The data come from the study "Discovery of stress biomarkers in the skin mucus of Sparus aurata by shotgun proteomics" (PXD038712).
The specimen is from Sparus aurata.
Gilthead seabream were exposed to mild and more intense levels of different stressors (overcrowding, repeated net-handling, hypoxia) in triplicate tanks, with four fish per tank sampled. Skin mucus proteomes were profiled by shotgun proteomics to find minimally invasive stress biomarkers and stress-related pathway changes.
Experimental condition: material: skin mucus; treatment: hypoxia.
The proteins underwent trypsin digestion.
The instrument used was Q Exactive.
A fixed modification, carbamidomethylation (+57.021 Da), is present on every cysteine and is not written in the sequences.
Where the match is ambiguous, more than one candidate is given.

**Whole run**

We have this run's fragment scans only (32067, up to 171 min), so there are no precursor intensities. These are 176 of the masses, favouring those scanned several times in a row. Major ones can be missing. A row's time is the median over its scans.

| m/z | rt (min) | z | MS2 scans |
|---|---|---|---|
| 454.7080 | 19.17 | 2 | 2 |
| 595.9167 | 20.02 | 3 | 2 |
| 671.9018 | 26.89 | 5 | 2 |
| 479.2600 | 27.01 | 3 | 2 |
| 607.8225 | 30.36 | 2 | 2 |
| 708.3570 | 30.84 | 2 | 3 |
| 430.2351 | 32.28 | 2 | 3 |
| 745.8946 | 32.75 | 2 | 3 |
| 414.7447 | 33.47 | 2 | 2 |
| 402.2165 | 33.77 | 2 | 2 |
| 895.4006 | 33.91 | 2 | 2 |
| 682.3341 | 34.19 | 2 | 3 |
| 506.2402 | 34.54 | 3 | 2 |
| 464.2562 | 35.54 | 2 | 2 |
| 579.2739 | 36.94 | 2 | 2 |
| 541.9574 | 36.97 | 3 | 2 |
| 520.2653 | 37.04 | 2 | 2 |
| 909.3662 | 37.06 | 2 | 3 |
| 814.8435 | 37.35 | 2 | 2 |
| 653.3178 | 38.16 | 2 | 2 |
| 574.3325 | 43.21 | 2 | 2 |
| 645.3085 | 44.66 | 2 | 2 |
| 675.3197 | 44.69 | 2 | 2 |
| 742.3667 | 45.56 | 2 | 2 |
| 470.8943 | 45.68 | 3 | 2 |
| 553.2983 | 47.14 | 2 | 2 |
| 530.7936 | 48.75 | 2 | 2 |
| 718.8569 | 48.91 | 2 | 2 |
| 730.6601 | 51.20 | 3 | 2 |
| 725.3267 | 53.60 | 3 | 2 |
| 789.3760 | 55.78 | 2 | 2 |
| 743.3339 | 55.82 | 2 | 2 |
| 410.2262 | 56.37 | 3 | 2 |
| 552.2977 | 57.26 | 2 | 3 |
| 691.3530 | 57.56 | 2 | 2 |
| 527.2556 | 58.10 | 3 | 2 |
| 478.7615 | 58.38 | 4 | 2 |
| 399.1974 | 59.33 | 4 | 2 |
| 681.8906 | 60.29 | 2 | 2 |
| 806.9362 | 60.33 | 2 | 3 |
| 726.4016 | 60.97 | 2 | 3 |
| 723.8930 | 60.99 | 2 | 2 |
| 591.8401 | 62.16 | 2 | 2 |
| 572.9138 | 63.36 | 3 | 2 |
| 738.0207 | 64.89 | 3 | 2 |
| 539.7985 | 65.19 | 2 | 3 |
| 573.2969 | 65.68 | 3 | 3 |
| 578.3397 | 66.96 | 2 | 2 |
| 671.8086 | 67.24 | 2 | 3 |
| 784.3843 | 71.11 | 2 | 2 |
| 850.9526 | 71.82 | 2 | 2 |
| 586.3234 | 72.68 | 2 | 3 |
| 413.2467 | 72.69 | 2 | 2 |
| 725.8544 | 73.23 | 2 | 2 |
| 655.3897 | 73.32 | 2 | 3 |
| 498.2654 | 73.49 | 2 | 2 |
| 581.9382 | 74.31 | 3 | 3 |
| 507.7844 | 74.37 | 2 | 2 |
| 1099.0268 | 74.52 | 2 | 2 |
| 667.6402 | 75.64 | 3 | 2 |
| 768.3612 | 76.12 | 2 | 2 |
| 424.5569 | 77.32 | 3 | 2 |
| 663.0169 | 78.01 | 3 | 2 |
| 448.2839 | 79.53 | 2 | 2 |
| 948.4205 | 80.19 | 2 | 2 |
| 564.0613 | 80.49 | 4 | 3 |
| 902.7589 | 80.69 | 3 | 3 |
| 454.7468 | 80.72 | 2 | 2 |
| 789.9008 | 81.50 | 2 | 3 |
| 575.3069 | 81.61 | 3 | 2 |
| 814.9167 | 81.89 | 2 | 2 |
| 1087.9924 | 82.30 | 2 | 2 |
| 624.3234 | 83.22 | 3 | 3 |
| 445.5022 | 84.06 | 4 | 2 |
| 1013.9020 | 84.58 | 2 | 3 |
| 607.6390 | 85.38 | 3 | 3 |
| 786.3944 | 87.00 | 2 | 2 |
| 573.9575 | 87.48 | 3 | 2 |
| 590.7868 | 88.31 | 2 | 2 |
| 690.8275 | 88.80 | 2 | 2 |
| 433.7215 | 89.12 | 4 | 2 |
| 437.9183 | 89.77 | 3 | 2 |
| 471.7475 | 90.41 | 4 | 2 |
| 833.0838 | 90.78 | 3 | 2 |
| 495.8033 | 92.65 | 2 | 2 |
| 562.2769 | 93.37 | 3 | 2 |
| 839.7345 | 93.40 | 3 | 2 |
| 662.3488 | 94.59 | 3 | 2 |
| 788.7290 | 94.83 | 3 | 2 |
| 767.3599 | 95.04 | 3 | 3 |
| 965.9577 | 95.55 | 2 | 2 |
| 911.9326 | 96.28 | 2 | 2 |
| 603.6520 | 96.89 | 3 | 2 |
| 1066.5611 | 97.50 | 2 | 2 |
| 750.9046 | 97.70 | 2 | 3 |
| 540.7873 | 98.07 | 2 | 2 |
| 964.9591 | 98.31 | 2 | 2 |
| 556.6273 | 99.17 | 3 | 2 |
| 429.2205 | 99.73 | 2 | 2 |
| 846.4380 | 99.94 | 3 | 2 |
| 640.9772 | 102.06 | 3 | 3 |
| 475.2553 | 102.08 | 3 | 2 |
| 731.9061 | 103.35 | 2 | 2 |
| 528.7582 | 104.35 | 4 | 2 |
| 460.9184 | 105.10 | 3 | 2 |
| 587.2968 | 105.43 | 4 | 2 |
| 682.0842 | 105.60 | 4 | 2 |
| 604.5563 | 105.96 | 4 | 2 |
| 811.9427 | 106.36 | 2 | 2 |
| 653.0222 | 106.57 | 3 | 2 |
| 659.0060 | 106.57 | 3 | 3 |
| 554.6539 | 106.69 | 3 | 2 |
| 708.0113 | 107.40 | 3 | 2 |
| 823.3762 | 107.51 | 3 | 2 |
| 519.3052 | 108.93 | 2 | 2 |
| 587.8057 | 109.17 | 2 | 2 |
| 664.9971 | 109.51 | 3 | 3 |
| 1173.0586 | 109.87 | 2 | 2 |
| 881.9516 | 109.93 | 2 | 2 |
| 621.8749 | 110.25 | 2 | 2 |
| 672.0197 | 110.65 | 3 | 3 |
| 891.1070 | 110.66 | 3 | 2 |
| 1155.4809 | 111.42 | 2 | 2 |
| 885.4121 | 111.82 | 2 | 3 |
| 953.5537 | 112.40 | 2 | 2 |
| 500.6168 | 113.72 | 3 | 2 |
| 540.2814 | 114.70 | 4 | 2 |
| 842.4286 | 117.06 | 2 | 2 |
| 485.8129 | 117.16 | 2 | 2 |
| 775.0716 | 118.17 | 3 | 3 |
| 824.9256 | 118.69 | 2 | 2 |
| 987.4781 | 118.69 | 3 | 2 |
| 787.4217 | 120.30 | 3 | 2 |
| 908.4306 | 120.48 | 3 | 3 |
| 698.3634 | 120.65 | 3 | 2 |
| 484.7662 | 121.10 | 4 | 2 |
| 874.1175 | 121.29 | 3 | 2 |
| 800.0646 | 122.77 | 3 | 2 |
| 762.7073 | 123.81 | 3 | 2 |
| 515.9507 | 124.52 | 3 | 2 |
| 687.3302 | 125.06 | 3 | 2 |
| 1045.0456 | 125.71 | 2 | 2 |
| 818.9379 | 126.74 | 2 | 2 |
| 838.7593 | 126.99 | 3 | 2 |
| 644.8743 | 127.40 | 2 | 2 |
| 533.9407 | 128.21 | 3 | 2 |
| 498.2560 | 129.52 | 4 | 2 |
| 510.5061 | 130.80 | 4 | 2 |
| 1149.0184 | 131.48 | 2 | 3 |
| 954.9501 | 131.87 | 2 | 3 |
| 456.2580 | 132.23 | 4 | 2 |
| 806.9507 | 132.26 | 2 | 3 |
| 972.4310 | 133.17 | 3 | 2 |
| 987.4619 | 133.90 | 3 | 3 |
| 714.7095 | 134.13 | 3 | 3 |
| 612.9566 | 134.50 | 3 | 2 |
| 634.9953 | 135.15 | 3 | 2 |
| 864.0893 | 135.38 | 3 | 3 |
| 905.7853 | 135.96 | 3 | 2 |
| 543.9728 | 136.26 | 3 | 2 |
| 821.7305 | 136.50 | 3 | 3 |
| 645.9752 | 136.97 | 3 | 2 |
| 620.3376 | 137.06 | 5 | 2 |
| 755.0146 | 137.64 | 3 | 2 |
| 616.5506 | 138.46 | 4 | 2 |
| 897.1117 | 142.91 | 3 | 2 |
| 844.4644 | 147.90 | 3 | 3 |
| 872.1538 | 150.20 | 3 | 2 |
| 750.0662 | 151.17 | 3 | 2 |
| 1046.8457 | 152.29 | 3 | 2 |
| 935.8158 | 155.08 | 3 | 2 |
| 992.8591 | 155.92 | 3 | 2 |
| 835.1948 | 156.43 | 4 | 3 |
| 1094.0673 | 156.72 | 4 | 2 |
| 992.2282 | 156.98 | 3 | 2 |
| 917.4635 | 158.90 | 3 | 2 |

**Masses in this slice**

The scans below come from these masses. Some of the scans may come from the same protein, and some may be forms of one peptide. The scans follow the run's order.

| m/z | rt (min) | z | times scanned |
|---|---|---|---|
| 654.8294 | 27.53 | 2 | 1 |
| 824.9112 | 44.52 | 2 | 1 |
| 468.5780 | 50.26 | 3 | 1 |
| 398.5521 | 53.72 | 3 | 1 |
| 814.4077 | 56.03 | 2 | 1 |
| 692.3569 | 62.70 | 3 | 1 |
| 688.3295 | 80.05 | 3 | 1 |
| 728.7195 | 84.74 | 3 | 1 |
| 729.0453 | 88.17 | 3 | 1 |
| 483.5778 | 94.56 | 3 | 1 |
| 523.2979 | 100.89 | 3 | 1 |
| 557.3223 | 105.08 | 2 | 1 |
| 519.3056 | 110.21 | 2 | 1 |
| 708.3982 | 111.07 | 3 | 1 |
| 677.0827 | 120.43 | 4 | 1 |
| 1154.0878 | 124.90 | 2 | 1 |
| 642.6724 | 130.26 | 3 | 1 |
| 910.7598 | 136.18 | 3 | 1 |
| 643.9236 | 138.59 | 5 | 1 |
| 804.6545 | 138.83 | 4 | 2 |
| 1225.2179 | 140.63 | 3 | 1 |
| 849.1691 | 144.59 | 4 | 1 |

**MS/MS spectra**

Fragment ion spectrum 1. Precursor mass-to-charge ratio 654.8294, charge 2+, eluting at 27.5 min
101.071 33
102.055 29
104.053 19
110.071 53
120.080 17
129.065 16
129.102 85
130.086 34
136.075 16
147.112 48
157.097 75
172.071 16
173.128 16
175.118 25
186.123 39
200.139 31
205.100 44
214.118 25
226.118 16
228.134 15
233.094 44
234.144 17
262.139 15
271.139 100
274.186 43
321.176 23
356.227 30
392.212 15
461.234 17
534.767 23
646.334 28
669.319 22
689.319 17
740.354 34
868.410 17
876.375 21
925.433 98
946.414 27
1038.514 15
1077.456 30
Candidate: VGNIGQANYASSK
Match confidence: 99%
Next best: none
Ions assigned:
mz,ion
147.112,y1
234.144,y2
321.176,y3
392.212,y4
669.319,y6
740.354,y7
868.410,y8
925.433,y9
1038.514,y10
157.097,b2
271.139,b3
130.086,y1-NH3
129.102,a2
172.071,int GN
200.139,int NI-CO
228.134,int NI
101.071,imm. Q
136.075,imm. Y

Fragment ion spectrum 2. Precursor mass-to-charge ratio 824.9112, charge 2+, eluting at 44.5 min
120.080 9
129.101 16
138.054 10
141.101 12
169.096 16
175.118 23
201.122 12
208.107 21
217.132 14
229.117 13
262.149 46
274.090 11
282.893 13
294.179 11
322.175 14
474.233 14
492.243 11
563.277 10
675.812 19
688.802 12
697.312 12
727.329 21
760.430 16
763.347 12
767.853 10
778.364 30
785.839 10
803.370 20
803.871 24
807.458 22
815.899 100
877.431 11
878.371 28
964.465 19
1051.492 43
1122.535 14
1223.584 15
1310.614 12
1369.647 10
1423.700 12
Candidate: QPLSTASSVSSQVDSR
Match confidence: 98%
Next best: none
Ions assigned:
mz,ion
175.118,y1
262.149,y2
778.364,y7
877.431,y8
964.465,y9
1051.492,y10
1122.535,y11
1223.584,y12
1310.614,y13
1423.700,y14
208.107,b2-H2O
322.175,b3-NH3
1369.647,b14-H2O
815.899,prec-H2O++
201.122,int LS

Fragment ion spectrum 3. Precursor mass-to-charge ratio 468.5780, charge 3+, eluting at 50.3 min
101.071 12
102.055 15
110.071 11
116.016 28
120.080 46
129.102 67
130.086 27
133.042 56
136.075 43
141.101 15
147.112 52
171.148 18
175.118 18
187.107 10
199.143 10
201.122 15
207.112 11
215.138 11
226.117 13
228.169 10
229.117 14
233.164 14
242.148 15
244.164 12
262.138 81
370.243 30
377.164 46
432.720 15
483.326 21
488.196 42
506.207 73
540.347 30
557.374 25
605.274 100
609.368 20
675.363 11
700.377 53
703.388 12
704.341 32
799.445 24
Candidate: KLQIGCVVEDDK
Match confidence: 99%
Next best: none
Ions assigned:
mz,ion
147.112,y1
262.138,y2
377.164,y3
506.207,y4
605.274,y5
704.341,y6
370.243,b3
483.326,b4
540.347,b5
700.377,b6
799.445,b7
129.102,y1-H2O
130.086,y1-NH3
488.196,y4-H2O
233.164,b4-H2O++
171.148,int VV-CO
199.143,int VV
201.122,int VE-CO
229.117,int VE
242.148,int LQ
101.071,imm. Q
102.055,imm. E
133.042,imm. C(cam)

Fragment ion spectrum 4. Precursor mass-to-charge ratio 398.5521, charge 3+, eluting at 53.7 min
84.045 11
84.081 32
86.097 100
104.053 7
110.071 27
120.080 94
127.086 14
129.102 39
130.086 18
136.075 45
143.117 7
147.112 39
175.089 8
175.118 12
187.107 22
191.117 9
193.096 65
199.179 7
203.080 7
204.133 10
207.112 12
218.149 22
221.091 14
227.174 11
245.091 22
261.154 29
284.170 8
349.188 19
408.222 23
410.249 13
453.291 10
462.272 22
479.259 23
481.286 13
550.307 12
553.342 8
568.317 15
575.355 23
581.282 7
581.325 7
Candidate: RPVGASFAFGGK
Match confidence: 99%
Next best: none
Ions assigned:
mz,ion
147.112,y1
204.133,y2
261.154,y3
408.222,y4
479.259,y5
410.249,b4
481.286,b5
568.317,b6
129.102,y1-H2O
130.086,y1-NH3
187.107,y2-NH3
550.307,b6-H2O
349.188,b7-H2O++
453.291,a5
84.081,imm. K-NH3
120.080,imm. F

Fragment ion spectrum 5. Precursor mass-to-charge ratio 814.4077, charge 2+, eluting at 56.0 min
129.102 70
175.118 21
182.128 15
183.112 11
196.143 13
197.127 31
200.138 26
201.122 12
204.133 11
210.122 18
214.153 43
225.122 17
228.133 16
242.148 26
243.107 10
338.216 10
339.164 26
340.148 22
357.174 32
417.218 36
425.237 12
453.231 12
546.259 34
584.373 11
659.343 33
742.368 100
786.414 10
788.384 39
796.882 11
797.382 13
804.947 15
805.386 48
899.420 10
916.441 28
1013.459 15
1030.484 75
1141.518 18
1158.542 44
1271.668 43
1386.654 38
Candidate: QLDLQNQELENQR
Match confidence: 99%
Next best: none
Ions assigned:
mz,ion
175.118,y1
417.218,y3
546.259,y4
659.343,y5
788.384,y6
916.441,y7
1030.484,y8
1158.542,y9
1386.654,y11
242.148,b2
357.174,b3
899.420,y7-NH3
1013.459,y8-NH3
1141.518,y9-NH3
225.122,b2-NH3
339.164,b3-H2O
340.148,b3-NH3
453.231,b4-NH3
214.153,a2
243.107,int QN

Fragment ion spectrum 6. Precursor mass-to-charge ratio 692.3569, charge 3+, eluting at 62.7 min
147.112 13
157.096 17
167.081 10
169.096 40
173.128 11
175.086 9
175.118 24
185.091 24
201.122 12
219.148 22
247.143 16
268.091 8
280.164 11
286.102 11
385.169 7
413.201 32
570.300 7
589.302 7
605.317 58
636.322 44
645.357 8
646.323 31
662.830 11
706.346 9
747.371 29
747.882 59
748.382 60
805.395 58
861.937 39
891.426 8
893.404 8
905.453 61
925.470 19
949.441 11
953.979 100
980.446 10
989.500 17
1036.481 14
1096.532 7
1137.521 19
Candidate: PAPSLDIGDAGRPSPAAPTER
Match confidence: 99%
Next best: none
Ions assigned:
mz,ion
175.118,y1
925.470,y9
605.317,y12++
662.830,y13++
747.882,y15++
805.395,y16++
861.937,y17++
905.453,y18++
953.979,y19++
636.322,y19+++
989.500,y20++
169.096,b2
157.096,int PS-CO
167.081,int PS-H2O
173.128,int SL-CO
185.091,int PS
201.122,int SL
413.201,int PSLD
748.382,y15++ M+1

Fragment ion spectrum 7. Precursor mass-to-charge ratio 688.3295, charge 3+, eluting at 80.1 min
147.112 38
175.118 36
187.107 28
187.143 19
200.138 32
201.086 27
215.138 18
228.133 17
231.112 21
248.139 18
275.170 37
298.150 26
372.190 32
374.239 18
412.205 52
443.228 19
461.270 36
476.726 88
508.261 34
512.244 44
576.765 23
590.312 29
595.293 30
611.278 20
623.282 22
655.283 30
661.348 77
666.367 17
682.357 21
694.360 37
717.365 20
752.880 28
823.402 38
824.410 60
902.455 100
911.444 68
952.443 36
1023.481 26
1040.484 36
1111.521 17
Candidate: DRHVSVEEAESYAESVGAK
Match confidence: 99%
Next best: none
Ions assigned:
mz,ion
147.112,y1
275.170,y3
374.239,y4
461.270,y5
590.312,y6
661.348,y7
824.410,y8
911.444,y9
1040.484,y10
1111.521,y11
508.261,b4
595.293,b5
298.150,b5++
694.360,b6
823.402,b7
412.205,b7++
952.443,b8
476.726,b8++
1023.481,b9
512.244,b9++
576.765,b10++
200.138,y2-H2O
611.278,b11-H2O++
666.367,a6
187.107,int VS
201.086,int EA
228.133,int VGA

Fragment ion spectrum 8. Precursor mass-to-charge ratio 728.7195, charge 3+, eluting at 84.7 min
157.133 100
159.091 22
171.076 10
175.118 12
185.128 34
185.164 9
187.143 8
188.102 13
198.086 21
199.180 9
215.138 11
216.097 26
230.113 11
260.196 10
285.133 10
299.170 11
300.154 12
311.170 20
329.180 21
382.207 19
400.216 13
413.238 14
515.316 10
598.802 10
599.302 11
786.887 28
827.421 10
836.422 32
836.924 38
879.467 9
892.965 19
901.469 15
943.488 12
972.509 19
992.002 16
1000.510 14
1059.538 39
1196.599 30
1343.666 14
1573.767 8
Candidate: AINTLVTQFHSASANNGPTLK
Match confidence: 99%
Next best: none
Ions assigned:
mz,ion
260.196,y2
515.316,y5
901.469,y9
972.509,y10
1059.538,y11
1196.599,y12
598.802,y12++
1343.666,y13
786.887,y15++
836.422,y16++
892.965,y17++
943.488,y18++
1000.510,y19++
185.128,b2
299.170,b3
400.216,b4
827.421,y16-H2O++
992.002,y19-NH3++
382.207,b4-H2O
157.133,a2
187.143,int TL-CO
188.102,int NT-CO
198.086,int NT-H2O
215.138,int TL
216.097,int NT
230.113,int TQ
285.133,int FH
311.170,int INT-H2O
329.180,int INT
599.302,y12++ M+1
836.924,y16++ M+1

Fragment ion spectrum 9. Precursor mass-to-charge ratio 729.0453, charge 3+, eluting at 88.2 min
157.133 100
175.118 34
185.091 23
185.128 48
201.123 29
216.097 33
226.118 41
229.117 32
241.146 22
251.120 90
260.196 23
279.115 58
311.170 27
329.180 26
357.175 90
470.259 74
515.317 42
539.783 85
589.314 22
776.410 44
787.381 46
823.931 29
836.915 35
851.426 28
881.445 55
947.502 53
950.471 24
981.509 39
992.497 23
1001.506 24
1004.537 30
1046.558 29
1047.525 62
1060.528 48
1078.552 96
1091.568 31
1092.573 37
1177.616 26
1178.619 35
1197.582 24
Relative to scan 8, this peptide measures about 0.98 Da heavier. The peaks in common include that scan's b2, y2 and y5. Moved by the same mass, divided by the ion's charge: scan 8's y11 to 1060.528, y12 to 1197.582, y15++ to 787.381, y16++ to 836.915.
Candidate: AINTLVTQFHSASANN[Deamidated]GPTLK
Match confidence: 85%
Next best: none
Ions assigned:
mz,ion
260.196,y2
515.317,y5
1060.528,y11
1197.582,y12
787.381,y15++
836.915,y16++
185.128,b2
992.497,y19-NH3++
157.133,a2
311.170,int INT-H2O
329.180,int INT

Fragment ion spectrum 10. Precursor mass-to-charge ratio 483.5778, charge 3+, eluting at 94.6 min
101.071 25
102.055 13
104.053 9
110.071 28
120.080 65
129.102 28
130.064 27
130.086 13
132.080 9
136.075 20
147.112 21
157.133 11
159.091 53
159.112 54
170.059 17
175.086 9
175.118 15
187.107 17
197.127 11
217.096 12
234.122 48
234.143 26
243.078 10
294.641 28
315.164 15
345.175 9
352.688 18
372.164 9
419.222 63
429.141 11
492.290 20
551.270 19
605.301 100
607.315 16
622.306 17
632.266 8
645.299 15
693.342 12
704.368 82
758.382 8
Candidate: SVQMEGLVWGQSK
Match confidence: 99%
Next best: none
Ions assigned:
mz,ion
147.112,y1
234.143,y2
419.222,y4
605.301,y5
704.368,y6
352.688,y6++
187.107,b2
315.164,b3
632.266,b6
129.102,y1-H2O
130.086,y1-NH3
345.175,y3-NH3
294.641,y5-NH3++
159.112,a2
372.164,int WGQ
101.071,imm. Q
102.055,imm. E
104.053,imm. M
159.091,imm. W

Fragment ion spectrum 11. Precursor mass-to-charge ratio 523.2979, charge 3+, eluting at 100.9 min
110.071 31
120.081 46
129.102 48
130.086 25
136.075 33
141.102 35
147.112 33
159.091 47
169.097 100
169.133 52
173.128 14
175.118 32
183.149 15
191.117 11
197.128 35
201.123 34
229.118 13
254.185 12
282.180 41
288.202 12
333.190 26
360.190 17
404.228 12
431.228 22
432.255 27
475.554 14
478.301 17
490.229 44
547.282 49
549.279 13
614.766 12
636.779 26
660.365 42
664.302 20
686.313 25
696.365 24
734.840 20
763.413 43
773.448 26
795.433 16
Candidate: DLKPQNVLIDVTGR
Match confidence: 99%
Next best: none
Ions assigned:
mz,ion
175.118,y1
333.190,y3
432.255,y4
547.282,y5
660.365,y6
773.448,y7
229.118,b2
696.365,b6
795.433,b7
201.123,a2

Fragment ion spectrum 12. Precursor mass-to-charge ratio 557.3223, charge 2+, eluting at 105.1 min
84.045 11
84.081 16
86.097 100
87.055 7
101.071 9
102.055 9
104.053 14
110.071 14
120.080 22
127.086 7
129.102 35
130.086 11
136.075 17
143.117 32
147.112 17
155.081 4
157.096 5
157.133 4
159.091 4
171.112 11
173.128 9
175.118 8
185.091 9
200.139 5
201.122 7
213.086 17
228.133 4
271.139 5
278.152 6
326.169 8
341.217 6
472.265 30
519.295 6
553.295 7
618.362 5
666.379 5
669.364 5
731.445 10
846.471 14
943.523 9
Candidate: AVPDLVQIMK
Match confidence: 99%
Next best: none
Ions assigned:
mz,ion
147.112,y1
278.152,y2
519.295,y4
618.362,y5
731.445,y6
846.471,y7
943.523,y8
472.265,y8++
171.112,b2
129.102,y1-H2O
130.086,y1-NH3
143.117,a2
185.091,int PD-CO
200.139,int VQ-CO
213.086,int PD
228.133,int VQ
326.169,int PDL
341.217,int LVQ
553.295,int PDLVQ
666.379,int PDLVQI
84.045,imm. Q-NH3
84.081,imm. K-NH3
86.097,imm. L/I
101.071,imm. Q
104.053,imm. M

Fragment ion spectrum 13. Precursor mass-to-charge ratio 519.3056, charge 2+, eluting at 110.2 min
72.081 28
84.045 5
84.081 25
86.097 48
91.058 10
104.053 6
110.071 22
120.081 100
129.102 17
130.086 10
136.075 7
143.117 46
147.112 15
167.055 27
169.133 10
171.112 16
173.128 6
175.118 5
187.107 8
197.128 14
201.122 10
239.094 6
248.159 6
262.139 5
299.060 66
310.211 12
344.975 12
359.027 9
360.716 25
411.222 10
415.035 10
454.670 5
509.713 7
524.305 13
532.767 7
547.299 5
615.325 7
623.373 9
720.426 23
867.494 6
Candidate: GIFPVLYTK
Match confidence: 90%
Next best: none
Ions assigned:
mz,ion
147.112,y1
248.159,y2
411.222,y3
524.305,y4
623.373,y5
720.426,y6
360.716,y6++
867.494,y7
171.112,b2
129.102,y1-H2O
130.086,y1-NH3
143.117,a2
169.133,int PV-CO
197.128,int PV
310.211,int PVL
72.081,imm. V
84.081,imm. K-NH3
86.097,imm. L/I
120.081,imm. F
136.075,imm. Y

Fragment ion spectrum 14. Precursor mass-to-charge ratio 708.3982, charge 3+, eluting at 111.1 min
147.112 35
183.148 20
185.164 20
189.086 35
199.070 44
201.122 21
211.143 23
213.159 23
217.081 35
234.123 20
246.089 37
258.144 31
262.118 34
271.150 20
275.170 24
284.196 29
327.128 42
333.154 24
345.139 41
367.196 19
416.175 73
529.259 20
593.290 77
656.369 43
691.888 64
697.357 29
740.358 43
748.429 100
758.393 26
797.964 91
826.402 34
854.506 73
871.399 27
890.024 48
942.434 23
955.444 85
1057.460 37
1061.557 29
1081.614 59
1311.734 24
Candidate: DTQALVLAPTRELAQQIQK
Match confidence: 99%
Next best: none
Ions assigned:
mz,ion
147.112,y1
275.170,y2
1311.734,y11
656.369,y11++
691.888,y12++
748.429,y13++
797.964,y14++
854.506,y15++
890.024,y16++
217.081,b2
345.139,b3
416.175,b4
529.259,b5
258.144,y2-NH3
199.070,b2-H2O
327.128,b3-H2O
189.086,a2
185.164,int LV-CO
213.159,int LV
284.196,int ALV

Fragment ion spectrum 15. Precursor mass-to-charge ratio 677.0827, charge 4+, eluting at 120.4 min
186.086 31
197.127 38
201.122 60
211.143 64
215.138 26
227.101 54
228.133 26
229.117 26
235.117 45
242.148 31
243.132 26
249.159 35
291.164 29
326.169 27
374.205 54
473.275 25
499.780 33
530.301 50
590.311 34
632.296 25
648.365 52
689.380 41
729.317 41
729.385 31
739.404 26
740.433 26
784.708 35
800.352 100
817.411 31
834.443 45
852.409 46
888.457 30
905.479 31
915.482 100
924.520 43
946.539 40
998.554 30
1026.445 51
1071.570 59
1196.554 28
Candidate: ASPVGGAVEPHPDYSQDPFHMVLVR
Match confidence: 60%
Next best: none
Ions assigned:
mz,ion
998.554,y8
499.780,y8++
852.409,y14++
817.411,y22+++
1196.554,b13-H2O
228.133,a3

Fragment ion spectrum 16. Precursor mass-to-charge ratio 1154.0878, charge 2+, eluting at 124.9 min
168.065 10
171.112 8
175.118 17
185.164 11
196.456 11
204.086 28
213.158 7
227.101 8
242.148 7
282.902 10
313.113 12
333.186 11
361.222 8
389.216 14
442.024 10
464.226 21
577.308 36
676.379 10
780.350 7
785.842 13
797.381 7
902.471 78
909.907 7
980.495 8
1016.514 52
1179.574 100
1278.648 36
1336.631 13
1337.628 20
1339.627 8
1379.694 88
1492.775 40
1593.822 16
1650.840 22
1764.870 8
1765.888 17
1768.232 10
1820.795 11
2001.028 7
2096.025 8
Candidate: LVGGSENGTLTVYNPEVIMSAR
Match confidence: 99%
Next best: none
Ions assigned:
mz,ion
175.118,y1
333.186,y3
464.226,y4
577.308,y5
676.379,y6
902.471,y8
1016.514,y9
1179.574,y10
1278.648,y11
1379.694,y12
1492.775,y13
1593.822,y14
1650.840,y15
1764.870,y16
213.158,b2
797.381,b9-H2O
185.164,a2
227.101,int PE
1765.888,y16 M+1

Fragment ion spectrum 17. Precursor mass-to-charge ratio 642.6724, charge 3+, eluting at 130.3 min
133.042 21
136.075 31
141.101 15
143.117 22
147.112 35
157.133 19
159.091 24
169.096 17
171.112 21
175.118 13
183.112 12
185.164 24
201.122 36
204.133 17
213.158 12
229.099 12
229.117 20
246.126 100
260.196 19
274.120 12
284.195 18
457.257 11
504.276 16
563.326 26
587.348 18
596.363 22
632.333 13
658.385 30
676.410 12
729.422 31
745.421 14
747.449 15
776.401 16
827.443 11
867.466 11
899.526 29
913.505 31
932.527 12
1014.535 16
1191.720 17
Candidate: CITECAPGPHAFLIVLK
Match confidence: 90%
Next best: none
Ions assigned:
mz,ion
147.112,y1
260.196,y2
1191.720,y11
596.363,y11++
274.120,b2
133.042,a1
246.126,a2

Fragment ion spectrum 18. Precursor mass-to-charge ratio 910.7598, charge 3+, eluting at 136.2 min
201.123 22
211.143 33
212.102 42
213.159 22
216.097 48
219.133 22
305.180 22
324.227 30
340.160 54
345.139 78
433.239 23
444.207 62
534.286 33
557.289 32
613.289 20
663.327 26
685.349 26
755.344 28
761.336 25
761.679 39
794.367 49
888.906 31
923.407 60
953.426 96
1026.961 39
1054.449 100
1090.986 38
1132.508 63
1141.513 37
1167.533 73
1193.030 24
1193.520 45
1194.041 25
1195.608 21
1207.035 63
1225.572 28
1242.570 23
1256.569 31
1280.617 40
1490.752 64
Candidate: RFISAADDDSDGRIGAEEFQTMVLS
Match confidence: 90%
Next best: none
Ions assigned:
mz,ion
219.133,y2
888.906,b17++
953.426,b18++
1026.961,b19++
1090.986,b20++
1141.513,b21++
1207.035,b22++
1256.569,b23++
201.123,y2-H2O
1132.508,b21-H2O++
345.139,int SAAD

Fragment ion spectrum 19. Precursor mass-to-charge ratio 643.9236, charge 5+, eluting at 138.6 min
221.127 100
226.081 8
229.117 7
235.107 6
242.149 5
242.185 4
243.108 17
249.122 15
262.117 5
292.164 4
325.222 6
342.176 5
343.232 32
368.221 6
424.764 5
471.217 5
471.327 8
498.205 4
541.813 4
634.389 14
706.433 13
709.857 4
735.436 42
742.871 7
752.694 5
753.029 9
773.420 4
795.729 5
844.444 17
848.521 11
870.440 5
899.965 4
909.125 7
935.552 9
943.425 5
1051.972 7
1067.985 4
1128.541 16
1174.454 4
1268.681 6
Candidate: TFNQVEIKPEMCGHYLGEFSITYKPVK
Match confidence: 90%
Next best: none
Ions assigned:
mz,ion
343.232,y3
471.327,y4
634.389,y5
735.436,y6
368.221,y6++
848.521,y7
424.764,y7++
935.552,y8
541.813,y9++
1268.681,y11
1128.541,y19++
752.694,y19+++
909.125,y23+++
249.122,b2
325.222,y3-H2O
221.127,a2
229.117,int VE
235.107,int FS
242.185,int IK
243.108,int NQ
262.117,int FN
292.164,int YK
342.176,int NQV
471.217,int NQVE
753.029,y19+++ M+1

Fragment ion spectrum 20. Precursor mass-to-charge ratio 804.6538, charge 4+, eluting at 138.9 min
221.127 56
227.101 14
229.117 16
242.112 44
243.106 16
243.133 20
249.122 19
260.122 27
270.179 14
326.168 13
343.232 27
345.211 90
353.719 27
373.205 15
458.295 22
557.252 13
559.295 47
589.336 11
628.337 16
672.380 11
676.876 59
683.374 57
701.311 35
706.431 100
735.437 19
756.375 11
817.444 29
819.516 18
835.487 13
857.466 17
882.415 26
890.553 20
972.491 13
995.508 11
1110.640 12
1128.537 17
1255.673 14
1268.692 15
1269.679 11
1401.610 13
Same neutral mass as scan 19, in a different charge state and at about the same time. The peaks in common include scan 19's b2, y3, y6, y11 and y19++.
Candidate: TFNQVEIKPEMCGHYLGEFSITYKPVK
Match confidence: 60%
Next best: none
Ions assigned:
mz,ion
343.232,y3
735.437,y6
1268.692,y11
1128.537,y19++
249.122,b2
221.127,a2

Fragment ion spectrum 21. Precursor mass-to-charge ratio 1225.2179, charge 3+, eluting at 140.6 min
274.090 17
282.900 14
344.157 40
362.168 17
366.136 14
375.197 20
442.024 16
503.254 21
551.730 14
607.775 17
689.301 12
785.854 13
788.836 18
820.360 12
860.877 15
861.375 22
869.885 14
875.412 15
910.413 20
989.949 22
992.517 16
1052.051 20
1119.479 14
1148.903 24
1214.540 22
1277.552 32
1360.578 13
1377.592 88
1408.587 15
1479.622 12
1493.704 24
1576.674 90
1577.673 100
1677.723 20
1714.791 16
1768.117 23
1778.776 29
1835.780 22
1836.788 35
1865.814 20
Candidate: no peptide assigned

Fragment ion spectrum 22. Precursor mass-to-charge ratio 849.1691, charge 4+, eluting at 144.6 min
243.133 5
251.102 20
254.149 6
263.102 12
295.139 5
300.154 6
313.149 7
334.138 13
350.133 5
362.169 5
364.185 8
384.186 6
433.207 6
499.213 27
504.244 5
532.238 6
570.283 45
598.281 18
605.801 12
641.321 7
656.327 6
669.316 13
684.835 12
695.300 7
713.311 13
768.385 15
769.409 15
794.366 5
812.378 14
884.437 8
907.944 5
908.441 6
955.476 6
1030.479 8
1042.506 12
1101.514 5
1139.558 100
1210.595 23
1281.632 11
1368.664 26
Candidate: SYIEGYVPSQADVAVFDAISAAPSADLCHALR
Match confidence: 90%
Next best: none
Ions assigned:
mz,ion
656.327,y5
769.409,y6
884.437,y7
955.476,y8
1042.506,y9
1139.558,y10
570.283,y10++
1210.595,y11
605.801,y11++
1281.632,y12
641.321,y12++
1368.664,y13
684.835,y13++
907.944,y17++
251.102,b2
364.185,b3
713.311,b6
812.378,b7
768.385,y15-NH3++
532.238,b5-H2O
695.300,b6-H2O
794.366,b7-H2O
243.133,int IE
263.102,int FD
295.139,int PSQ-H2O
300.154,int IEG
313.149,int PSQ
334.138,int FDA
350.133,int EGY
362.169,int VFD
384.186,int PSQA
433.207,int AVFD
499.213,int PSQAD
598.281,int PSQADV
908.441,y17++ M+1

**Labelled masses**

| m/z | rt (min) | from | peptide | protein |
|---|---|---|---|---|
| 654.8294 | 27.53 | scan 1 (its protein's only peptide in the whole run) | VGNIGQANYASSK | HSD17B8 (rests on one peptide) |
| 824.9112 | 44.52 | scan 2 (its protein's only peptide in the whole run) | QPLSTASSVSSQVDSR | CLASP2 (rests on one peptide) |
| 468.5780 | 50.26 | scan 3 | KLQIGCVVEDDK | EEF1B2 |
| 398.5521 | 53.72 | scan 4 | RPVGASFAFGGK | SEC31B |
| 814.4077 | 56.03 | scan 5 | QLDLQNQELENQR | Trichohyalin-like (A0A671U6P6) |
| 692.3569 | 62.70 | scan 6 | PAPSLDIGDAGRPSPAAPTER | Trichohyalin-like (A0A671U6P6) |
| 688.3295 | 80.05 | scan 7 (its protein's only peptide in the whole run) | DRHVSVEEAESYAESVGAK | RAB21 (rests on one peptide) |
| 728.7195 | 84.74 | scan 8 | AINTLVTQFHSASANNGPTLK | s100v2 |
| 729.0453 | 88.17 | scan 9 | AINTLVTQFHSASANN[Deamidated]GPTLK | s100v2 |
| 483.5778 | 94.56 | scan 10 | SVQMEGLVWGQSK | EEF1B2 |
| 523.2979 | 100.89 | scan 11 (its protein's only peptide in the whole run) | DLKPQNVLIDVTGR | Protein kinase domain-containing protein (A0A671YUL4) (rests on one peptide) |
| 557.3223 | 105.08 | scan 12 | AVPDLVQIMK | AP1G2 |
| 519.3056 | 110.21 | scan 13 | GIFPVLYTK | PKM |
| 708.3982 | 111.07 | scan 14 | DTQALVLAPTRELAQQIQK | RNA helicase (A0A671XKQ0) |
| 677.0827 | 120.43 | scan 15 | ASPVGGAVEPHPDYSQDPFHMVLVR (uncertain) | MED25, if the peptide is right |
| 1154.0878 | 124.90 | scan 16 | LVGGSENGTLTVYNPEVIMSAR | SEC31B |
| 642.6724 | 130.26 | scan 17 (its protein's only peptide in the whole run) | CITECAPGPHAFLIVLK | GTPase IMAP family member 7-like (A0A671UN62) (rests on one peptide) |
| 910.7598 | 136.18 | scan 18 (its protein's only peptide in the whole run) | RFISAADDDSDGRIGAEEFQTMVLS | pvalb9 (rests on one peptide) |
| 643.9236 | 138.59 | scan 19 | TFNQVEIKPEMCGHYLGEFSITYKPVK | RPS15 |
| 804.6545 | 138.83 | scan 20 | TFNQVEIKPEMCGHYLGEFSITYKPVK (uncertain) | RPS15, if the peptide is right |
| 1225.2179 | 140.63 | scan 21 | no label | - |
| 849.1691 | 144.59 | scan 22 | SYIEGYVPSQADVAVFDAISAAPSADLCHALR | EEF1B2 |

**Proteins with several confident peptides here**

- Scans 3, 10 and 22: 3 peptides of Elongation factor 1-beta (EEF1B2, A0A671YXD7). These scans cover residues 23-54, 166-178 and 188-199 of its 227 residues.
- Scans 4 and 16: 2 peptides of Protein transport protein Sec31A (SEC31B, A0A671XY19). These scans cover residues 88-109 and 393-404 of its 1206 residues.
- Scans 5 and 6: 2 peptides of Trichohyalin-like (LOC115581325, A0A671U6P6). These scans cover residues 150-170 and 1164-1176 of its 1775 residues.